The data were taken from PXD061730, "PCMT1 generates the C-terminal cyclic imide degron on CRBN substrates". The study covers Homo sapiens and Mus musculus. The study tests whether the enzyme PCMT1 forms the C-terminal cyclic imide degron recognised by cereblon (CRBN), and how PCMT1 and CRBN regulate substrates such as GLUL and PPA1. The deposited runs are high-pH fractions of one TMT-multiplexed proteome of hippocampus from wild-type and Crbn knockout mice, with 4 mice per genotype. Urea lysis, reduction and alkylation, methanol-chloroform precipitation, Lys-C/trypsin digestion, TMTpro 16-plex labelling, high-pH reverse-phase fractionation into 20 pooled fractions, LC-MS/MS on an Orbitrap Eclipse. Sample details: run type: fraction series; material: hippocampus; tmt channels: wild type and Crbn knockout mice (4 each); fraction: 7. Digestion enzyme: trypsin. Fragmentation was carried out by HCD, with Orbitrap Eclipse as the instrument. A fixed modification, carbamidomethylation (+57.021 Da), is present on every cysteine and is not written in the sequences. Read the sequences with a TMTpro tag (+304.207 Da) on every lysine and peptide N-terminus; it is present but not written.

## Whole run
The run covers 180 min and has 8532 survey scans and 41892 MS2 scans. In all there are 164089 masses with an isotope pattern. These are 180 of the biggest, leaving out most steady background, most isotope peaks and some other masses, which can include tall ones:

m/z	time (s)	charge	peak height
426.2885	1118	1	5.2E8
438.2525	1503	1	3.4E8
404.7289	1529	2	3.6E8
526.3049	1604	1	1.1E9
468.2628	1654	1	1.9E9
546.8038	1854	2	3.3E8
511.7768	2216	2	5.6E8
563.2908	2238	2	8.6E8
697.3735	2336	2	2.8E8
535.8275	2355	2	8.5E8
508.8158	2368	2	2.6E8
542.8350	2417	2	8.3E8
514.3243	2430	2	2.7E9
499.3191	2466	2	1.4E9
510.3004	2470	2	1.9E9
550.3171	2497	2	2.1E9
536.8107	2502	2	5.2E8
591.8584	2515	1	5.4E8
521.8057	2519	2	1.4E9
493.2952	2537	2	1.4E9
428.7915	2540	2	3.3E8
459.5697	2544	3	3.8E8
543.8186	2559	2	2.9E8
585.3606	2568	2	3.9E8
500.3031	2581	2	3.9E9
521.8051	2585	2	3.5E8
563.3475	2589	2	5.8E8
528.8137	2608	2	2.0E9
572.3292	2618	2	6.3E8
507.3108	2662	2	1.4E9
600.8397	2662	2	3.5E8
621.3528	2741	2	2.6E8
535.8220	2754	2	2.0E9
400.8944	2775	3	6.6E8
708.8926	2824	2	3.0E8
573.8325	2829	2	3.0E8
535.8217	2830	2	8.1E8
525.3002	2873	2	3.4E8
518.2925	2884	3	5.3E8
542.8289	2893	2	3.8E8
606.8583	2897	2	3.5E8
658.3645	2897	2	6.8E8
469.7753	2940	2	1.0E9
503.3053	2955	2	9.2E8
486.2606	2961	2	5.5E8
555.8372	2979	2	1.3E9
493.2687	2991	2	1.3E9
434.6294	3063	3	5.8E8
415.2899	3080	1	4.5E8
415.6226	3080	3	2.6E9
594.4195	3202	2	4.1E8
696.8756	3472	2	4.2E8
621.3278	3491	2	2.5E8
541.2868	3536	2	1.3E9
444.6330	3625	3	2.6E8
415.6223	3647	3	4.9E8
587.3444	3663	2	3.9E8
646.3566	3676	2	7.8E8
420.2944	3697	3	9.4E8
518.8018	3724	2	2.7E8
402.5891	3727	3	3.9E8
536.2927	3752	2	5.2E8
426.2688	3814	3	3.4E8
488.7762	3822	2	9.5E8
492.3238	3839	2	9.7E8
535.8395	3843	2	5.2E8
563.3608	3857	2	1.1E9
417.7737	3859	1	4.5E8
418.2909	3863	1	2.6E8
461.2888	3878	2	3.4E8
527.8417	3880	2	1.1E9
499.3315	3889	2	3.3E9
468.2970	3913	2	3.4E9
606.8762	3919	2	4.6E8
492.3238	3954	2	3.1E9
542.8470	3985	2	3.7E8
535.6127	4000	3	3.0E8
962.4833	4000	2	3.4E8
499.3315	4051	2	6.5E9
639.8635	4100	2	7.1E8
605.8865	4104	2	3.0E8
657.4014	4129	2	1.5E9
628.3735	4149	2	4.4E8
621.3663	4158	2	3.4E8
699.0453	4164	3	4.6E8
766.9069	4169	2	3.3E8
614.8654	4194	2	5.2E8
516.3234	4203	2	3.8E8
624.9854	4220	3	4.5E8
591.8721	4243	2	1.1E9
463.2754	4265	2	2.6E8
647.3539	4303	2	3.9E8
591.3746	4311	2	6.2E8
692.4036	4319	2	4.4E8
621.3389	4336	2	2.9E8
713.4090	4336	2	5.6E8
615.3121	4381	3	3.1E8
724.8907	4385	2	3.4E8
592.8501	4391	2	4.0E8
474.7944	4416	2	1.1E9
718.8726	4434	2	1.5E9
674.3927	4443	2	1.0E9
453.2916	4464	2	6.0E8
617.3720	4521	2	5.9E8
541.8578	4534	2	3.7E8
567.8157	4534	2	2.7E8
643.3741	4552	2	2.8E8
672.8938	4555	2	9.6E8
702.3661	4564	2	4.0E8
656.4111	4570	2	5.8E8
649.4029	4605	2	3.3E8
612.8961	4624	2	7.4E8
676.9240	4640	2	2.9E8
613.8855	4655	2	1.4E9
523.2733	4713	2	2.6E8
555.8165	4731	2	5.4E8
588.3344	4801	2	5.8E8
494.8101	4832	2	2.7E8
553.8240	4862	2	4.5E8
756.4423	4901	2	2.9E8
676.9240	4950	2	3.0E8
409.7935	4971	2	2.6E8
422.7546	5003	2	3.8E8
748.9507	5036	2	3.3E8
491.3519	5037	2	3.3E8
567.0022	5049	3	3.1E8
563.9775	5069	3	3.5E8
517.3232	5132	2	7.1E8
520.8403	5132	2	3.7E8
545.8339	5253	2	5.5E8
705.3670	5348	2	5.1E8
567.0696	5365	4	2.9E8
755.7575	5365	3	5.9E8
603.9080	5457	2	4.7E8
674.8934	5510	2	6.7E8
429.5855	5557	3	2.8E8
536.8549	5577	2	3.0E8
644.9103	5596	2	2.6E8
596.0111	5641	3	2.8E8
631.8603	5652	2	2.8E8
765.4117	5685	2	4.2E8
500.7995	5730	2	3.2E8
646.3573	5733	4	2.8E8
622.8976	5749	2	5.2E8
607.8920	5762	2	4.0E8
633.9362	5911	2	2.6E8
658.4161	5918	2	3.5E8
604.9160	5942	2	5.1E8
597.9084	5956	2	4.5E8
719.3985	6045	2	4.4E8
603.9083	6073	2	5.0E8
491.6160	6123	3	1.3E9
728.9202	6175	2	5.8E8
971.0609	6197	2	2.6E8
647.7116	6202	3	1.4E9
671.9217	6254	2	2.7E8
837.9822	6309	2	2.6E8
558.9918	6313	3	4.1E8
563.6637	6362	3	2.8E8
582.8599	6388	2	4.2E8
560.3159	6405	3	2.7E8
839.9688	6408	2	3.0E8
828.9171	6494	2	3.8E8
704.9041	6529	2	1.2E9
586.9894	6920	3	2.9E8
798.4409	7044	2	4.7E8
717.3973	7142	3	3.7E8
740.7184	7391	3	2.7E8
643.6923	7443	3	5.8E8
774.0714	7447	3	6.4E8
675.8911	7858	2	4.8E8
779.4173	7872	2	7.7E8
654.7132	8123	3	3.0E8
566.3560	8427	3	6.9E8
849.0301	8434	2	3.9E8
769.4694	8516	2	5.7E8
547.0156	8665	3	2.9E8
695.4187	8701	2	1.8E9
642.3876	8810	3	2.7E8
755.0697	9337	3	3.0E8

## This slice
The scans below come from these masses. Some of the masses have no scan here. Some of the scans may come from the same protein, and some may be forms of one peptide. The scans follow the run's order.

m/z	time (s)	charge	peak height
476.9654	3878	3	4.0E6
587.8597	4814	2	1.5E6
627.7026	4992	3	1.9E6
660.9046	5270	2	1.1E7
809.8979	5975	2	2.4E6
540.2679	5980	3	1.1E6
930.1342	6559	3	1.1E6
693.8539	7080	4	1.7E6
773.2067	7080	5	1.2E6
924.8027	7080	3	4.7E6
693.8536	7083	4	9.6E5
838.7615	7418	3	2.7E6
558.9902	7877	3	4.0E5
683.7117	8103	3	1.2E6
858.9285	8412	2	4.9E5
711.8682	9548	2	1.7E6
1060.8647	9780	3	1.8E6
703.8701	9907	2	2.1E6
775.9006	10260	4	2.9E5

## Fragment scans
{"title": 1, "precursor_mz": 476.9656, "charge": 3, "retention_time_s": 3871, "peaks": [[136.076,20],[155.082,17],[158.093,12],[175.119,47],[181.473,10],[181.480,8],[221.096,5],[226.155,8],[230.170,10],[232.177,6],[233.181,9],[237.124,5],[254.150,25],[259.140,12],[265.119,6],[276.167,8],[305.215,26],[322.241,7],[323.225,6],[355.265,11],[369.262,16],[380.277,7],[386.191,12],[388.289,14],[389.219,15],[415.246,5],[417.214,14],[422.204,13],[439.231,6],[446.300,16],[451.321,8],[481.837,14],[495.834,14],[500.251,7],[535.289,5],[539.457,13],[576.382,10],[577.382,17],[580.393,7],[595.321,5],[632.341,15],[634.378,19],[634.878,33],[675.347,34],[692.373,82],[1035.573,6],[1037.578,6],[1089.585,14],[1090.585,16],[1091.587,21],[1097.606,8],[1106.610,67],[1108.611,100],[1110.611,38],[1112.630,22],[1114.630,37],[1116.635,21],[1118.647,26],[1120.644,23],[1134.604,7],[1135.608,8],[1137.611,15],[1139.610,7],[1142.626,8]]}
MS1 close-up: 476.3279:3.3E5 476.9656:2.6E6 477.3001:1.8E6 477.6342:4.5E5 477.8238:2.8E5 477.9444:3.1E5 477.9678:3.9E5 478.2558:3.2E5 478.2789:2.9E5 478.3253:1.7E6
Peptide: KPGVYTR - 0.99
Annotated peaks: 175.119 is y(1), 276.167 is y(2), 439.231 is y(3), 595.321 is y(5), 692.373 is y(6), 369.262 is b(1)^2, 446.300 is b(3)^2, 495.834 is b(4)^2, 158.093 is y(1)-NH3, 259.140 is y(2)-NH3, 422.204 is y(3)-NH3, 675.347 is y(6)-NH3, 254.150 is int PGV, 417.214 is int PGVY, 136.076 is immonium Y, 305.215 is intact tag

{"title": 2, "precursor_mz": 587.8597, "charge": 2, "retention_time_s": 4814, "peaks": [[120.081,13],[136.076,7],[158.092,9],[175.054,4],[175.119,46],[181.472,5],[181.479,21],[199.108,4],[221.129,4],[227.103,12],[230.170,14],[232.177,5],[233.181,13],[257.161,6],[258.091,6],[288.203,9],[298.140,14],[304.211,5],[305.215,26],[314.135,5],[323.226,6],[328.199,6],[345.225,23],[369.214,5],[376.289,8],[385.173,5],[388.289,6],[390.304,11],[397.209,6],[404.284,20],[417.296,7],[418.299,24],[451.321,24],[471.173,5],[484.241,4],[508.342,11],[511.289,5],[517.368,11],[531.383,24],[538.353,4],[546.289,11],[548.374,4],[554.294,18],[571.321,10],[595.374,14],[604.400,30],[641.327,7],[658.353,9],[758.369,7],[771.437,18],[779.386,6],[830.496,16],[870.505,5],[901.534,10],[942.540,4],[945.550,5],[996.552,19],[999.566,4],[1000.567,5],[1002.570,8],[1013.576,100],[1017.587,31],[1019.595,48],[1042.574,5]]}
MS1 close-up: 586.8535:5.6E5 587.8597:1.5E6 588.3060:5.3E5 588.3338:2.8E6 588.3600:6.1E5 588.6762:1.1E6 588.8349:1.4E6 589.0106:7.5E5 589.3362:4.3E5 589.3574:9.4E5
Peptide: VLSPEAVR - 0.99
Annotated peaks: 175.119 is y(1), 345.225 is y(3), 571.321 is y(5), 658.353 is y(6), 771.437 is y(7), 404.284 is b(1), 517.368 is b(2), 604.400 is b(3), 830.496 is b(5), 901.534 is b(6), 158.092 is y(1)-NH3, 257.161 is y(2)-NH3, 328.199 is y(3)-NH3, 554.294 is y(5)-NH3, 641.327 is y(6)-NH3, 376.289 is a(1), 298.140 is int PEA, 314.135 is int SPE, 385.173 is int SPEA, 397.209 is int PEAV, 305.215 is intact tag

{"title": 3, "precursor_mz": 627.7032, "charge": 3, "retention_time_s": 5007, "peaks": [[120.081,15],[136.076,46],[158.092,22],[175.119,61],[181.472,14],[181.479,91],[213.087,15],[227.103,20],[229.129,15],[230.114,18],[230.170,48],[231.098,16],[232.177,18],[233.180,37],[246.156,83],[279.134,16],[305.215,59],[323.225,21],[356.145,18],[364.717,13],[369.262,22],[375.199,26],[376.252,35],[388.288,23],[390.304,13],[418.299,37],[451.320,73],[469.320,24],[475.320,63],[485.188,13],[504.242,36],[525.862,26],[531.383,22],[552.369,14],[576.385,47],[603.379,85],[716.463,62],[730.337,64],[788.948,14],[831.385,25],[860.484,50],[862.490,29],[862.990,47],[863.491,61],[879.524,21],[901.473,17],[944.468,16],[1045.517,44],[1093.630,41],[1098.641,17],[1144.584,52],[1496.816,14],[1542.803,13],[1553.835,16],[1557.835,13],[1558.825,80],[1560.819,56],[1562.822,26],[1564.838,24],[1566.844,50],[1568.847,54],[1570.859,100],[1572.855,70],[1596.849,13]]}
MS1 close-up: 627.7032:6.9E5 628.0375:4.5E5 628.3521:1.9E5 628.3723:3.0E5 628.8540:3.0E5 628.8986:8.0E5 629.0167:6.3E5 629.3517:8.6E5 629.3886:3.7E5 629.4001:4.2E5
Peptide: KVTLTPEEEAR - 0.99
Annotated peaks: 175.119 is y(1), 246.156 is y(2), 375.199 is y(3), 504.242 is y(4), 730.337 is y(6), 831.385 is y(7), 944.468 is y(8), 1045.517 is y(9), 1144.584 is y(10), 369.262 is b(1)^2, 469.320 is b(3)^2, 525.862 is b(4)^2, 576.385 is b(5)^2, 158.092 is y(1)-NH3, 229.129 is y(2)-NH3, 356.145 is int PEE, 485.188 is int PEEE, 305.215 is intact tag

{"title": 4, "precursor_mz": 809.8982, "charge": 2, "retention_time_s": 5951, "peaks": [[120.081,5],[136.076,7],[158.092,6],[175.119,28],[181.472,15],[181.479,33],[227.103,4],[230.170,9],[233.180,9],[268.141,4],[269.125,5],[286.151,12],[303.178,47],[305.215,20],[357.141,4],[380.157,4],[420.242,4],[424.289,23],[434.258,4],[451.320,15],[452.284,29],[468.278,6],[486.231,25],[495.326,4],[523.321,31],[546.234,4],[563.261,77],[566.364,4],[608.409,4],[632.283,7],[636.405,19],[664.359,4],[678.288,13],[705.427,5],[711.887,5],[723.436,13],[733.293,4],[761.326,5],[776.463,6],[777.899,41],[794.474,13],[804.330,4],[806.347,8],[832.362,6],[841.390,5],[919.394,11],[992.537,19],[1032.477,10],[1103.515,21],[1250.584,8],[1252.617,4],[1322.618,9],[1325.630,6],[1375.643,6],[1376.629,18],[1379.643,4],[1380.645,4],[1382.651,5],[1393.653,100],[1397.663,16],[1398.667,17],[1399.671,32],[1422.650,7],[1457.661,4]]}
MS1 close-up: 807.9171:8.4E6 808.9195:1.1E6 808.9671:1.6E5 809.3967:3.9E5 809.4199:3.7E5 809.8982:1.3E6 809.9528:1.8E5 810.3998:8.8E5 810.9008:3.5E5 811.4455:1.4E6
Peptide: FALSAM[+15.9949]DMEQR - 0.99
Annotated peaks: 175.119 is y(1), 303.178 is y(2), 563.261 is y(4), 678.288 is y(5), 452.284 is b(1), 523.321 is b(2), 636.405 is b(3), 723.436 is b(4), 794.474 is b(5), 158.092 is y(1)-NH3, 286.151 is y(2)-NH3, 546.234 is y(4)-NH3, 761.326 is y(6)-CH4SO, 832.362 is y(7)-CH4SO, 919.394 is y(8)-CH4SO, 1032.477 is y(9)-CH4SO, 1103.515 is y(10)-CH4SO, 705.427 is b(4)-H2O, 776.463 is b(5)-H2O, 992.537 is b(7)-CH4SO, 1252.617 is b(9)-CH4SO, 424.289 is a(1), 495.326 is a(2), 608.409 is a(3), 777.899 is precursor-CH4SO^2, 120.081 is immonium F, 305.215 is intact tag

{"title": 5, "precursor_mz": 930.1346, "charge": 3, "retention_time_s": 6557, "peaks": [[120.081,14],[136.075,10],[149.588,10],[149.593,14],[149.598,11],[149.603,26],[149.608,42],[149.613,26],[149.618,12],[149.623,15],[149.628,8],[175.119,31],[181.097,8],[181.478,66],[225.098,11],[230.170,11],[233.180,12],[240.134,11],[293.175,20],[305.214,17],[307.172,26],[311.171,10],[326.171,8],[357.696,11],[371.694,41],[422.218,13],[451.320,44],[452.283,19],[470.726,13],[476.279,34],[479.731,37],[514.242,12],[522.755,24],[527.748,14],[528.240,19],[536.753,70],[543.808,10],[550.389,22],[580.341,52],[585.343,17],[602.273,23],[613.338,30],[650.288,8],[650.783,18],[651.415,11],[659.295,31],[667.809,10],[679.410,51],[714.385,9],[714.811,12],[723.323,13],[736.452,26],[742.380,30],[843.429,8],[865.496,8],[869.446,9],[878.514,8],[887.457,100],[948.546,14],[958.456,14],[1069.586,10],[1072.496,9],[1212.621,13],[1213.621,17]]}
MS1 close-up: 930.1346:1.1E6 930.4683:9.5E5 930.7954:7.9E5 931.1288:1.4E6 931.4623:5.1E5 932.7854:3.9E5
Peptide: FQVPTAHSEM[+15.9949]QPLDPAAASISDR - 0.90
Annotated peaks: 175.119 is y(1), 887.457 is y(9), 1212.621 is y(12), 452.283 is b(1), 580.341 is b(2), 679.410 is b(3), 948.546 is b(6), 869.446 is y(9)-H2O, 651.415 is a(3), 240.134 is int PAA, 311.171 is int PAAA, 326.171 is int PLD, 120.081 is immonium F, 305.214 is intact tag, 1213.621 is y(12) M+1
Probable co-eluting peptide: GNHETDNMNQIYGFEGEVK, charge 3, m/z 930.79; its peaks: 451.320 is y(1), 476.279 is b(2), 550.389 is y(2), 613.338 is b(3), 736.452 is y(4), 742.380 is b(4), 843.429 is b(5), 865.496 is y(5), 958.456 is b(6), 1069.586 is y(7), 1072.496 is b(7)

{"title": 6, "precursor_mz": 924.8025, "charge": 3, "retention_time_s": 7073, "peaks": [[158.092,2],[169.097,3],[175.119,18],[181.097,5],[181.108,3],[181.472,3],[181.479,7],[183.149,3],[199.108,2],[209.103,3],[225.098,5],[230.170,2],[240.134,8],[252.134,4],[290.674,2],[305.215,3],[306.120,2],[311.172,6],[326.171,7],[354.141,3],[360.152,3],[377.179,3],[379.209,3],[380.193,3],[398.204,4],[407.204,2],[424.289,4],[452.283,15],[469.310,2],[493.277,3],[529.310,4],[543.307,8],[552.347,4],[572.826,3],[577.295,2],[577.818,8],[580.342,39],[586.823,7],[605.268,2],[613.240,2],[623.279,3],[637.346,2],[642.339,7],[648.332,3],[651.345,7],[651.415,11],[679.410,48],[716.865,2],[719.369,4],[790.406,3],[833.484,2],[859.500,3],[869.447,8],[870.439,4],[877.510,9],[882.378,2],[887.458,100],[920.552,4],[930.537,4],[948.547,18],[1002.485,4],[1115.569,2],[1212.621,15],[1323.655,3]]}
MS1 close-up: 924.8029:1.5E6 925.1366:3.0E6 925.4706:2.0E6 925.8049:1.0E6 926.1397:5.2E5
Against scan 5, this peptide measures about 16.00 Da lighter. Recurring here: that scan's b(1), b(2), b(3), b(6), y(1), y(9) and y(12).
Peptide: FQVPTAHSEMQPLDPAAASISDR - 0.99
Annotated peaks: 175.119 is y(1), 377.179 is y(3), 577.295 is y(5), 648.332 is y(6), 719.369 is y(7), 790.406 is y(8), 887.458 is y(9), 1002.485 is y(10), 1115.569 is y(11), 1212.621 is y(12), 452.283 is b(1), 580.342 is b(2), 679.410 is b(3), 877.510 is b(5), 948.547 is b(6), 543.307 is b(7)^2, 586.823 is b(8)^2, 651.345 is b(9)^2, 716.865 is b(10)^2, 158.092 is y(1)-NH3, 360.152 is y(3)-NH3, 869.447 is y(9)-H2O, 870.439 is y(9)-NH3, 1323.655 is y(13)-NH3, 859.500 is b(5)-H2O, 930.537 is b(6)-H2O, 577.818 is b(8)-H2O^2, 642.339 is b(9)-H2O^2, 424.289 is a(1), 552.347 is a(2), 651.415 is a(3), 920.552 is a(6), 169.097 is int PA, 181.097 is int PT-H2O, 181.108 is int AH-CO, 199.108 is int PT, 209.103 is int AH, 225.098 is int HS, 240.134 is int PAA, 311.172 is int PAAA, 326.171 is int PLD, 354.141 is int HSE, 398.204 is int PAAAS, 407.204 is int PTAH, 623.279 is int PTAHSE, 305.215 is intact tag

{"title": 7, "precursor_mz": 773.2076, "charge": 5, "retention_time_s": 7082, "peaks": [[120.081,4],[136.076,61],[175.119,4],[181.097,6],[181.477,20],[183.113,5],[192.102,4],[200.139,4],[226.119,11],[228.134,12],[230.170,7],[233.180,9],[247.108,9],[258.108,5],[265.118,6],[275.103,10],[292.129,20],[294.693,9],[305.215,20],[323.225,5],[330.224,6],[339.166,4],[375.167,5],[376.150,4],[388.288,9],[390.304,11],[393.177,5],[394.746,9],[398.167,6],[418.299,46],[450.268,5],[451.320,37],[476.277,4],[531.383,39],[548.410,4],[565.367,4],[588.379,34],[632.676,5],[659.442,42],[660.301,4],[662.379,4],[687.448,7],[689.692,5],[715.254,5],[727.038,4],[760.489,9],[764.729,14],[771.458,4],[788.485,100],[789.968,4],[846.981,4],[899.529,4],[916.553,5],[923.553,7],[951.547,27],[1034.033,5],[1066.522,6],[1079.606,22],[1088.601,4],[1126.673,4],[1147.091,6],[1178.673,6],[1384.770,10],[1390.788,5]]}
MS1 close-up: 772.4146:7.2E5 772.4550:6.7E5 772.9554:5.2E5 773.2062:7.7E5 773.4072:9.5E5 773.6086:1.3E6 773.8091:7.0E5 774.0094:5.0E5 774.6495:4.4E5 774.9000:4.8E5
Peptide: ILQEYQVQYTPQGDSDDGKGN[+0.9840]QTVHK - 0.70
Annotated peaks: 451.320 is y(1), 588.379 is y(2), 294.693 is y(2)^2, 687.448 is y(3), 916.553 is y(5), 1088.601 is y(7), 846.981 is y(10)^2, 1034.033 is y(14)^2, 689.692 is y(14)^3, 764.729 is y(16)^3, 418.299 is b(1), 531.383 is b(2), 659.442 is b(3), 788.485 is b(4), 951.547 is b(5), 1079.606 is b(6), 1178.673 is b(7), 899.529 is y(5)-NH3, 450.268 is y(5)-NH3^2, 771.458 is b(4)-NH3, 390.304 is a(1), 760.489 is a(4), 923.553 is a(5), 200.139 is int QV-CO, 226.119 is int PQ, 228.134 is int QV, 247.108 is int YT-H2O, 258.108 is int QE, 265.118 is int YT, 292.129 is int YQ, 375.167 is int QYT-H2O, 393.177 is int QYT, 398.167 is int PQGD, 662.379 is int DGKG, 136.076 is immonium Y, 305.215 is intact tag

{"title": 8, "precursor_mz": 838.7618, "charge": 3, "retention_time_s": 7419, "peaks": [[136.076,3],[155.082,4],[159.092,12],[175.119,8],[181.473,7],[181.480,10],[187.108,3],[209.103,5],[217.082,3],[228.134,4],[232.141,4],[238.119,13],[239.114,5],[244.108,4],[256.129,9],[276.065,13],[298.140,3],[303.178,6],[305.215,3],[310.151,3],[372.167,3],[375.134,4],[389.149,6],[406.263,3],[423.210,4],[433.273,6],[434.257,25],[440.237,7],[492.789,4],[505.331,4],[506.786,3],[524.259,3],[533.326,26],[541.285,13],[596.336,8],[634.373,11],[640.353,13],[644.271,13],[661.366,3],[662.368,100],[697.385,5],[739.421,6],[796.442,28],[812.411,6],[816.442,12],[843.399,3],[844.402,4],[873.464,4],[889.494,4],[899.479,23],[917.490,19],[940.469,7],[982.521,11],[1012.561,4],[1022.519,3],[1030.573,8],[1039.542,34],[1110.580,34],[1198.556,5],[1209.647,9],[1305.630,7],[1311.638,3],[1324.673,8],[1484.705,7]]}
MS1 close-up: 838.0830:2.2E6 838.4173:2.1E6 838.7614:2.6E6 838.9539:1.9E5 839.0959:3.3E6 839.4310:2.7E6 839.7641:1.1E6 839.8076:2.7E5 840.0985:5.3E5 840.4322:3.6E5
Peptide: EVEPGTLCDVAGWGVVTHAGR - 0.99
Annotated peaks: 175.119 is y(1), 232.141 is y(2), 303.178 is y(3), 440.237 is y(4), 541.285 is y(5), 640.353 is y(6), 739.421 is y(7), 796.442 is y(8), 982.521 is y(9), 1039.542 is y(10), 1110.580 is y(11), 1209.647 is y(12), 1324.673 is y(13), 1484.705 is y(14), 434.257 is b(1), 533.326 is b(2), 662.368 is b(3), 816.442 is b(5), 917.490 is b(6), 1030.573 is b(7), 1305.630 is b(9), 423.210 is y(4)-NH3, 524.259 is y(5)-NH3, 1022.519 is y(10)-NH3, 899.479 is b(6)-H2O, 1012.561 is b(7)-H2O, 406.263 is a(1), 505.331 is a(2), 634.373 is a(3), 889.494 is a(6), 155.082 is int PG, 209.103 is int HA, 228.134 is int VAG, 238.119 is int PGT-H2O, 239.114 is int TH, 244.108 is int GW, 256.129 is int PGT, 276.065 is int CD, 310.151 is int THA, 372.167 is int AGWG, 375.134 is int CDV, 389.149 is int LCD, 644.271 is int PGTLCD, 159.092 is immonium W, 305.215 is intact tag
Probable co-eluting peptide: AGYTDQVVIGM[+15.9949]DVAASEFYR, charge 3, m/z 838.08; its peaks: 433.273 is b(2), 596.336 is b(3), 697.385 is b(4), 812.411 is b(5), 843.399 is y(7), 940.469 is b(6)

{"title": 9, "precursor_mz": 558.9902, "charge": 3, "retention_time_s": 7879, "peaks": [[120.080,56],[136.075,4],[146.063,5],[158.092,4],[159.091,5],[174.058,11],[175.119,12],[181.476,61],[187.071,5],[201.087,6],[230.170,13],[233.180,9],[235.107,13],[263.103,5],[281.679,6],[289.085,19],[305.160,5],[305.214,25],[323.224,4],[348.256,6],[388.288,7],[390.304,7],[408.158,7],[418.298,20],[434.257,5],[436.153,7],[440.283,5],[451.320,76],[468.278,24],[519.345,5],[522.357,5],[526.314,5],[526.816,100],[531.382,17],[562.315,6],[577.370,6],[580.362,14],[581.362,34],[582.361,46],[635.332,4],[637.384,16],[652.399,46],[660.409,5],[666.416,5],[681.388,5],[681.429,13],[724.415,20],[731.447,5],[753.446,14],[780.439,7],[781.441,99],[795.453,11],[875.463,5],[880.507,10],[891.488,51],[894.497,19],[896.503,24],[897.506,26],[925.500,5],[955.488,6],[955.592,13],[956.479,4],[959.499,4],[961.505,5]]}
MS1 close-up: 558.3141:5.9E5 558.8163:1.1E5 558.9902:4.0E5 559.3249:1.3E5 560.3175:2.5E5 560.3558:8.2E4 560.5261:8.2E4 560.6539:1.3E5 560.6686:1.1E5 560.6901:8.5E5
Peptide: YLAEVASGEK - 0.99
Annotated peaks: 451.320 is y(1), 580.362 is y(2), 637.384 is y(3), 724.415 is y(4), 795.453 is y(5), 468.278 is b(1), 581.362 is b(2), 652.399 is b(3), 781.441 is b(4), 880.507 is b(5), 281.679 is y(2)-H2O^2, 440.283 is a(1), 753.446 is a(4), 136.075 is immonium Y, 305.214 is intact tag

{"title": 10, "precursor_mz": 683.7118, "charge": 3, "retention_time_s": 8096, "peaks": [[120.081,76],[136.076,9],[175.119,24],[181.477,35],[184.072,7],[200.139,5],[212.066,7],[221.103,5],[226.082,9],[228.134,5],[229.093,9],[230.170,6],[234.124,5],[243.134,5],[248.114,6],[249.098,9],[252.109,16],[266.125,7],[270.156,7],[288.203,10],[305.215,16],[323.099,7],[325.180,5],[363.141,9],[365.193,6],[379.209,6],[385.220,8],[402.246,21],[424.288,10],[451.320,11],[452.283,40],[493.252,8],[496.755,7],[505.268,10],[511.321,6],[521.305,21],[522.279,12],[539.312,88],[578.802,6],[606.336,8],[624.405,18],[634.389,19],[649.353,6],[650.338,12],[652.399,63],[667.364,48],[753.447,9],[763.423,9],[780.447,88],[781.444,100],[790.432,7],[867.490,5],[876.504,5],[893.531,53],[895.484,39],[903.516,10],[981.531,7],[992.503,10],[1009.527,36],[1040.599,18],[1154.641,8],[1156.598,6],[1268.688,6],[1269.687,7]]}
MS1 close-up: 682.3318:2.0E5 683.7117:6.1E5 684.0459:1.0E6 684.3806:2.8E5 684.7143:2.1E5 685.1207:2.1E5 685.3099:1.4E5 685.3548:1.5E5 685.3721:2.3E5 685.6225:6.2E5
Peptide: FSLENNFLLQHNIR - 0.99
Annotated peaks: 175.119 is y(1), 288.203 is y(2), 402.246 is y(3), 270.156 is y(4)^2, 667.364 is y(5), 780.447 is y(6), 893.531 is y(7), 1040.599 is y(8), 1154.641 is y(9), 1268.688 is y(10), 452.283 is b(1), 539.312 is b(2), 652.399 is b(3), 781.444 is b(4), 895.484 is b(5), 1009.527 is b(6), 1156.598 is b(7), 1269.687 is b(8), 385.220 is y(3)-NH3, 522.279 is y(4)-NH3, 650.338 is y(5)-NH3, 876.504 is y(7)-NH3, 521.305 is b(2)-H2O, 634.389 is b(3)-H2O, 992.503 is b(6)-NH3, 424.288 is a(1), 511.321 is a(2), 624.405 is a(3), 753.447 is a(4), 867.490 is a(5), 981.531 is a(6), 200.139 is int NI-CO, 228.134 is int NI, 229.093 is int NN, 243.134 is int LE, 252.109 is int HN, 266.125 is int QH, 365.193 is int HNI, 379.209 is int LQH, 493.252 is int LQHN, 120.081 is immonium F, 305.215 is intact tag

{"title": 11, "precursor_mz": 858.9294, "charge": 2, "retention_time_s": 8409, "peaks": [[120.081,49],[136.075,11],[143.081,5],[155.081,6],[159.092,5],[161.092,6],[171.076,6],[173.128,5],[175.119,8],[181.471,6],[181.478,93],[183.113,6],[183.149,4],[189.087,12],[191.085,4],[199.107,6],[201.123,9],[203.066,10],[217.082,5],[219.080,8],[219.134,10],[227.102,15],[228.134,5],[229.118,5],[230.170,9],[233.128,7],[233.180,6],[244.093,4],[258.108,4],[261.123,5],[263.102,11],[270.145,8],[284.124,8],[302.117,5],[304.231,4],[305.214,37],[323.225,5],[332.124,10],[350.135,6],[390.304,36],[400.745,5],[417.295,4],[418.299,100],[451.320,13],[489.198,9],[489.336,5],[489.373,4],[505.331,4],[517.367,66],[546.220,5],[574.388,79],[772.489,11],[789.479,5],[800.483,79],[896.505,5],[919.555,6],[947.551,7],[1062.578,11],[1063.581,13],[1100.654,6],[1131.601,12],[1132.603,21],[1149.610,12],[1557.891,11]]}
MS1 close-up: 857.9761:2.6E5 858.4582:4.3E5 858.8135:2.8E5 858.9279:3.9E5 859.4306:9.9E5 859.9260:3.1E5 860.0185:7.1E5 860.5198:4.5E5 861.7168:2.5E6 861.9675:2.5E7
Peptide: IVGPEFDSMMSTV - 0.99
Annotated peaks: 219.134 is y(2), 418.299 is b(1), 517.367 is b(2), 574.388 is b(3), 800.483 is b(5), 947.551 is b(6), 1062.578 is b(7), 1149.610 is b(8), 201.123 is y(2)-H2O, 1131.601 is b(8)-H2O, 390.304 is a(1), 489.373 is a(2), 772.489 is a(5), 919.555 is a(6), 155.081 is int GP, 161.092 is int ST-CO, 171.076 is int ST-H2O, 189.087 is int ST, 191.085 is int SM-CO, 199.107 is int PE-CO, 203.066 is int DS, 219.080 is int SM, 227.102 is int PE, 263.102 is int FD, 284.124 is int GPE, 332.124 is int FDS-H2O, 350.135 is int FDS, 489.198 is int PEFD, 120.081 is immonium F, 305.214 is intact tag, 1063.581 is b(7) M+1

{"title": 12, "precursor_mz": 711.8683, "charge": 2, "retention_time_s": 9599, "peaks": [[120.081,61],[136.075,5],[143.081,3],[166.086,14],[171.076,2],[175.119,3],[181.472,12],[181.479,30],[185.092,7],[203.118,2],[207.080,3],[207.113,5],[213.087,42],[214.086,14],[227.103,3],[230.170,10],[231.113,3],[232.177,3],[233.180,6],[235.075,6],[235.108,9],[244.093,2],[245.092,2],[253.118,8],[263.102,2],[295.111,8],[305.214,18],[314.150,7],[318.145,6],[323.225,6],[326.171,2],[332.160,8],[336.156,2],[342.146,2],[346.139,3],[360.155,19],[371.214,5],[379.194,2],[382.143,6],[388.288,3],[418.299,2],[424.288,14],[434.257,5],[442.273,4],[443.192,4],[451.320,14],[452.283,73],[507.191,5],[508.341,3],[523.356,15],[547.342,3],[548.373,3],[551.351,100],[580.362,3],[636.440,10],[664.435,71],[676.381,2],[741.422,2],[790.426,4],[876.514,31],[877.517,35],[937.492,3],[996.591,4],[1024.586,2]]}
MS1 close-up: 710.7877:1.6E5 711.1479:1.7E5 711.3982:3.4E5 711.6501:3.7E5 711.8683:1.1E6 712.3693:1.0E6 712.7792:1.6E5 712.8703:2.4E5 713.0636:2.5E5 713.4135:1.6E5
Peptide: FVIPDFM[+15.9949]SF - 0.99
Annotated peaks: 166.086 is y(1), 253.118 is y(2), 452.283 is b(1), 551.351 is b(2), 664.435 is b(3), 876.514 is b(5), 235.108 is y(2)-H2O, 336.156 is y(3)-CH4SO, 382.143 is y(3)-H2O, 424.288 is a(1), 523.356 is a(2), 636.440 is a(3), 185.092 is int PD-CO, 207.080 is int M[+15.9949]S-CO, 213.087 is int PD, 235.075 is int M[+15.9949]S, 263.102 is int DF, 295.111 is int FM[+15.9949], 326.171 is int IPD, 360.155 is int PDF, 507.191 is int PDFM[+15.9949], 120.081 is immonium F, 305.214 is intact tag, 877.517 is b(5) M+1

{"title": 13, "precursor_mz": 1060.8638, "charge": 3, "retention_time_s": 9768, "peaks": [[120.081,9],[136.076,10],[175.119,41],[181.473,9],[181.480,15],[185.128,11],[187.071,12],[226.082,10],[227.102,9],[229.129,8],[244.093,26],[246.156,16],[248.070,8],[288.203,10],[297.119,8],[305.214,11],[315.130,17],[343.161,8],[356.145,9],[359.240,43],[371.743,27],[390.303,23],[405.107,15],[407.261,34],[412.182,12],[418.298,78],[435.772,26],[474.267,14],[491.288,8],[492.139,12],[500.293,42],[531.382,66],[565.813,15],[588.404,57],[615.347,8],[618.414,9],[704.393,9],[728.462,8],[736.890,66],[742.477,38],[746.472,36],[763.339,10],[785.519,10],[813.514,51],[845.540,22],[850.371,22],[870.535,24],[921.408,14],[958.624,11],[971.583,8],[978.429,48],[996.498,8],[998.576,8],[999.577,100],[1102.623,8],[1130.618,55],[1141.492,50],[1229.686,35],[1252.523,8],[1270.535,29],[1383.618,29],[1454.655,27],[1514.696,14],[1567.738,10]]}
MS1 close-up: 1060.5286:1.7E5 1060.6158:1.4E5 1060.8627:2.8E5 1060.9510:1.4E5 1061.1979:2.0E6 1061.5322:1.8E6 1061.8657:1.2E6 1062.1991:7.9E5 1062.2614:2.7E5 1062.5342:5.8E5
Peptide: ILSQVLFTETDDPEEYYESLSELR - 0.90
Annotated peaks: 175.119 is y(1), 288.203 is y(2), 704.393 is y(6), 996.498 is y(8), 1514.696 is y(12), 418.298 is b(1), 531.382 is b(2), 618.414 is b(3), 746.472 is b(4), 845.540 is b(5), 958.624 is b(6), 728.462 is b(4)-H2O, 390.303 is a(1), 356.145 is int PEE, 120.081 is immonium F, 136.076 is immonium Y, 305.214 is intact tag

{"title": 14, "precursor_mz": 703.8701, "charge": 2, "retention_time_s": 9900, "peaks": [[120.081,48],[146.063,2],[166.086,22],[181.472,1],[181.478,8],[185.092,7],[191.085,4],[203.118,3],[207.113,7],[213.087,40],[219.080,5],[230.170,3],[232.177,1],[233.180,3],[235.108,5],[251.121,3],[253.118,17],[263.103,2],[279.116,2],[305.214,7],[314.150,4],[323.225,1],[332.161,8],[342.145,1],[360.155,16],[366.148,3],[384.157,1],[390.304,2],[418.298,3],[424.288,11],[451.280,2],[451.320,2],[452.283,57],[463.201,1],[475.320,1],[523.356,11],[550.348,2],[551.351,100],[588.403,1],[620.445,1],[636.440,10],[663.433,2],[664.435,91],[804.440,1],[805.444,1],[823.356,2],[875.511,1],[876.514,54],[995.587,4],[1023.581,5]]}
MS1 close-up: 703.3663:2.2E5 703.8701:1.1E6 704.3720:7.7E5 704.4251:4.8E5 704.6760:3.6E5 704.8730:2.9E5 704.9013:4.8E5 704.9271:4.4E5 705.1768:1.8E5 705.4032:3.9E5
Relative to scan 12, the neutral mass is about 16.00 Da lighter. Recurring here: scan 12's b(1), b(2), b(3), b(5), y(1) and y(2).
Peptide: FVIPDFMSF - 0.99
Annotated peaks: 166.086 is y(1), 253.118 is y(2), 384.157 is y(3), 452.283 is b(1), 551.351 is b(2), 664.435 is b(3), 876.514 is b(5), 1023.581 is b(6), 235.108 is y(2)-H2O, 366.148 is y(3)-H2O, 424.288 is a(1), 523.356 is a(2), 636.440 is a(3), 995.587 is a(6), 185.092 is int PD-CO, 191.085 is int MS-CO, 213.087 is int PD, 219.080 is int MS, 251.121 is int FM-CO, 263.103 is int DF, 279.116 is int FM, 360.155 is int PDF, 120.081 is immonium F, 305.214 is intact tag

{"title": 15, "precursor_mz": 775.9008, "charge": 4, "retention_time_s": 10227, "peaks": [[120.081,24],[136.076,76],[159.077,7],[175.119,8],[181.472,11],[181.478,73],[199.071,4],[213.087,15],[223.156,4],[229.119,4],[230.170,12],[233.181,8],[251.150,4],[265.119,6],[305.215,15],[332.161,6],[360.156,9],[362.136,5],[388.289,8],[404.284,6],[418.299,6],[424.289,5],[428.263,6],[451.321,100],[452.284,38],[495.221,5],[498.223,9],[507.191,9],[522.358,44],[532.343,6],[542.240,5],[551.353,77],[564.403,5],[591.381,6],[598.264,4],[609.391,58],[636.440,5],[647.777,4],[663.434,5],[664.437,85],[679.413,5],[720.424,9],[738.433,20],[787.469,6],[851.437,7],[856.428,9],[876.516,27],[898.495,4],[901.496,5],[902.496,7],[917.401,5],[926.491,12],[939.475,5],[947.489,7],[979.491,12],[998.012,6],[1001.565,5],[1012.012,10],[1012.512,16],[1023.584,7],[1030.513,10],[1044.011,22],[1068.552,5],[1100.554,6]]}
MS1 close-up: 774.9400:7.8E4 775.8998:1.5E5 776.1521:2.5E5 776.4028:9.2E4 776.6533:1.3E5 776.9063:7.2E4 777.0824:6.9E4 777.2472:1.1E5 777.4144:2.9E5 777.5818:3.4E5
Compared with scan 12, the neutral mass is about 1677.85 Da heavier. Shared peaks include scan 12's b(1), b(2), b(3) and b(5).
Peptide: FVIPDFM[+15.9949]SFTSHIDELYESAK - 0.99
Annotated peaks: 451.321 is y(1), 522.358 is y(2), 609.391 is y(3), 738.433 is y(4), 901.496 is y(5), 452.284 is b(1), 551.353 is b(2), 664.437 is b(3), 876.516 is b(5), 1023.584 is b(6), 979.491 is b(14)^2, 1044.011 is b(15)^2, 1100.554 is b(16)^2, 591.381 is y(3)-H2O, 720.424 is y(4)-H2O, 1030.513 is y(15)-H2O^2, 856.428 is b(12)-H2O^2, 424.289 is a(1), 636.440 is a(3), 159.077 is int SA, 213.087 is int PD, 223.156 is int HI-CO, 229.119 is int ID, 251.150 is int HI, 360.156 is int PDF, 495.221 is int HIDE, 507.191 is int PDFM[+15.9949], 120.081 is immonium F, 136.076 is immonium Y, 305.215 is intact tag

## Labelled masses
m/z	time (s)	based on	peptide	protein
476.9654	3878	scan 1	KPGVYTR	Cfd (or a close relative)
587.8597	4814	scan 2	VLSPEAVR	Gls
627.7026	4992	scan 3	KVTLTPEEEAR	Ldha
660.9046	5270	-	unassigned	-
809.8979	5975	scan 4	FALSAM[+15.9949]DMEQR	Gls
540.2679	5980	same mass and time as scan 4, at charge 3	FALSAM[+15.9949]DMEQR	Gls
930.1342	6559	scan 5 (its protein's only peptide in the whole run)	FQVPTAHSEM[+15.9949]QPLDPAAASISDR	Fam219a (rests on one peptide)
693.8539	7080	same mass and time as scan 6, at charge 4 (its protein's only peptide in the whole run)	FQVPTAHSEMQPLDPAAASISDR	Fam219a (rests on one peptide)
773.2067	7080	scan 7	ILQEYQVQYTPQGDSDDGKGN[+0.9840]QTVHK (uncertain)	Gls, if the peptide is right
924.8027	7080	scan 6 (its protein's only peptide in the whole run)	FQVPTAHSEMQPLDPAAASISDR	Fam219a (rests on one peptide)
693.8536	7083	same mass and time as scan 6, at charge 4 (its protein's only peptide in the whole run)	FQVPTAHSEMQPLDPAAASISDR	Fam219a (rests on one peptide)
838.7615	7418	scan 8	EVEPGTLCDVAGWGVVTHAGR	Cfd
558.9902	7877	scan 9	YLAEVASGEK	Ywhah
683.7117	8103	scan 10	FSLENNFLLQHNIR	Stat1
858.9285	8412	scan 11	IVGPEFDSMMSTV	Stat1
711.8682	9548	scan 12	FVIPDFM[+15.9949]SF	Gls
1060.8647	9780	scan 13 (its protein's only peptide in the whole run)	ILSQVLFTETDDPEEYYESLSELR	Jmy (rests on one peptide)
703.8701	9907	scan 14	FVIPDFMSF	Gls
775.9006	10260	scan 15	FVIPDFM[+15.9949]SFTSHIDELYESAK	Gls

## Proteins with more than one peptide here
- Scans 1 and 8: 2 peptides of Complement factor D (Cfd, P03953). These scans cover residues 142-162 and 235-241 of its 259 residues. 1 of the peptides could also come from a close relative.
- Scans 2, 4, 12, 14 and 15: 4 peptides of Glutaminase kidney isoform, mitochondrial (Gls, D3Z7P3). These scans cover residues 224-244, 452-459 and 577-587 of its 674 residues. Scan 7 may belong here too.
- Scans 10 and 11: 2 peptides of Signal transducer and activator of transcription 1 (Stat1, P42225). These scans cover residues 71-84 and 737-749 of its 749 residues.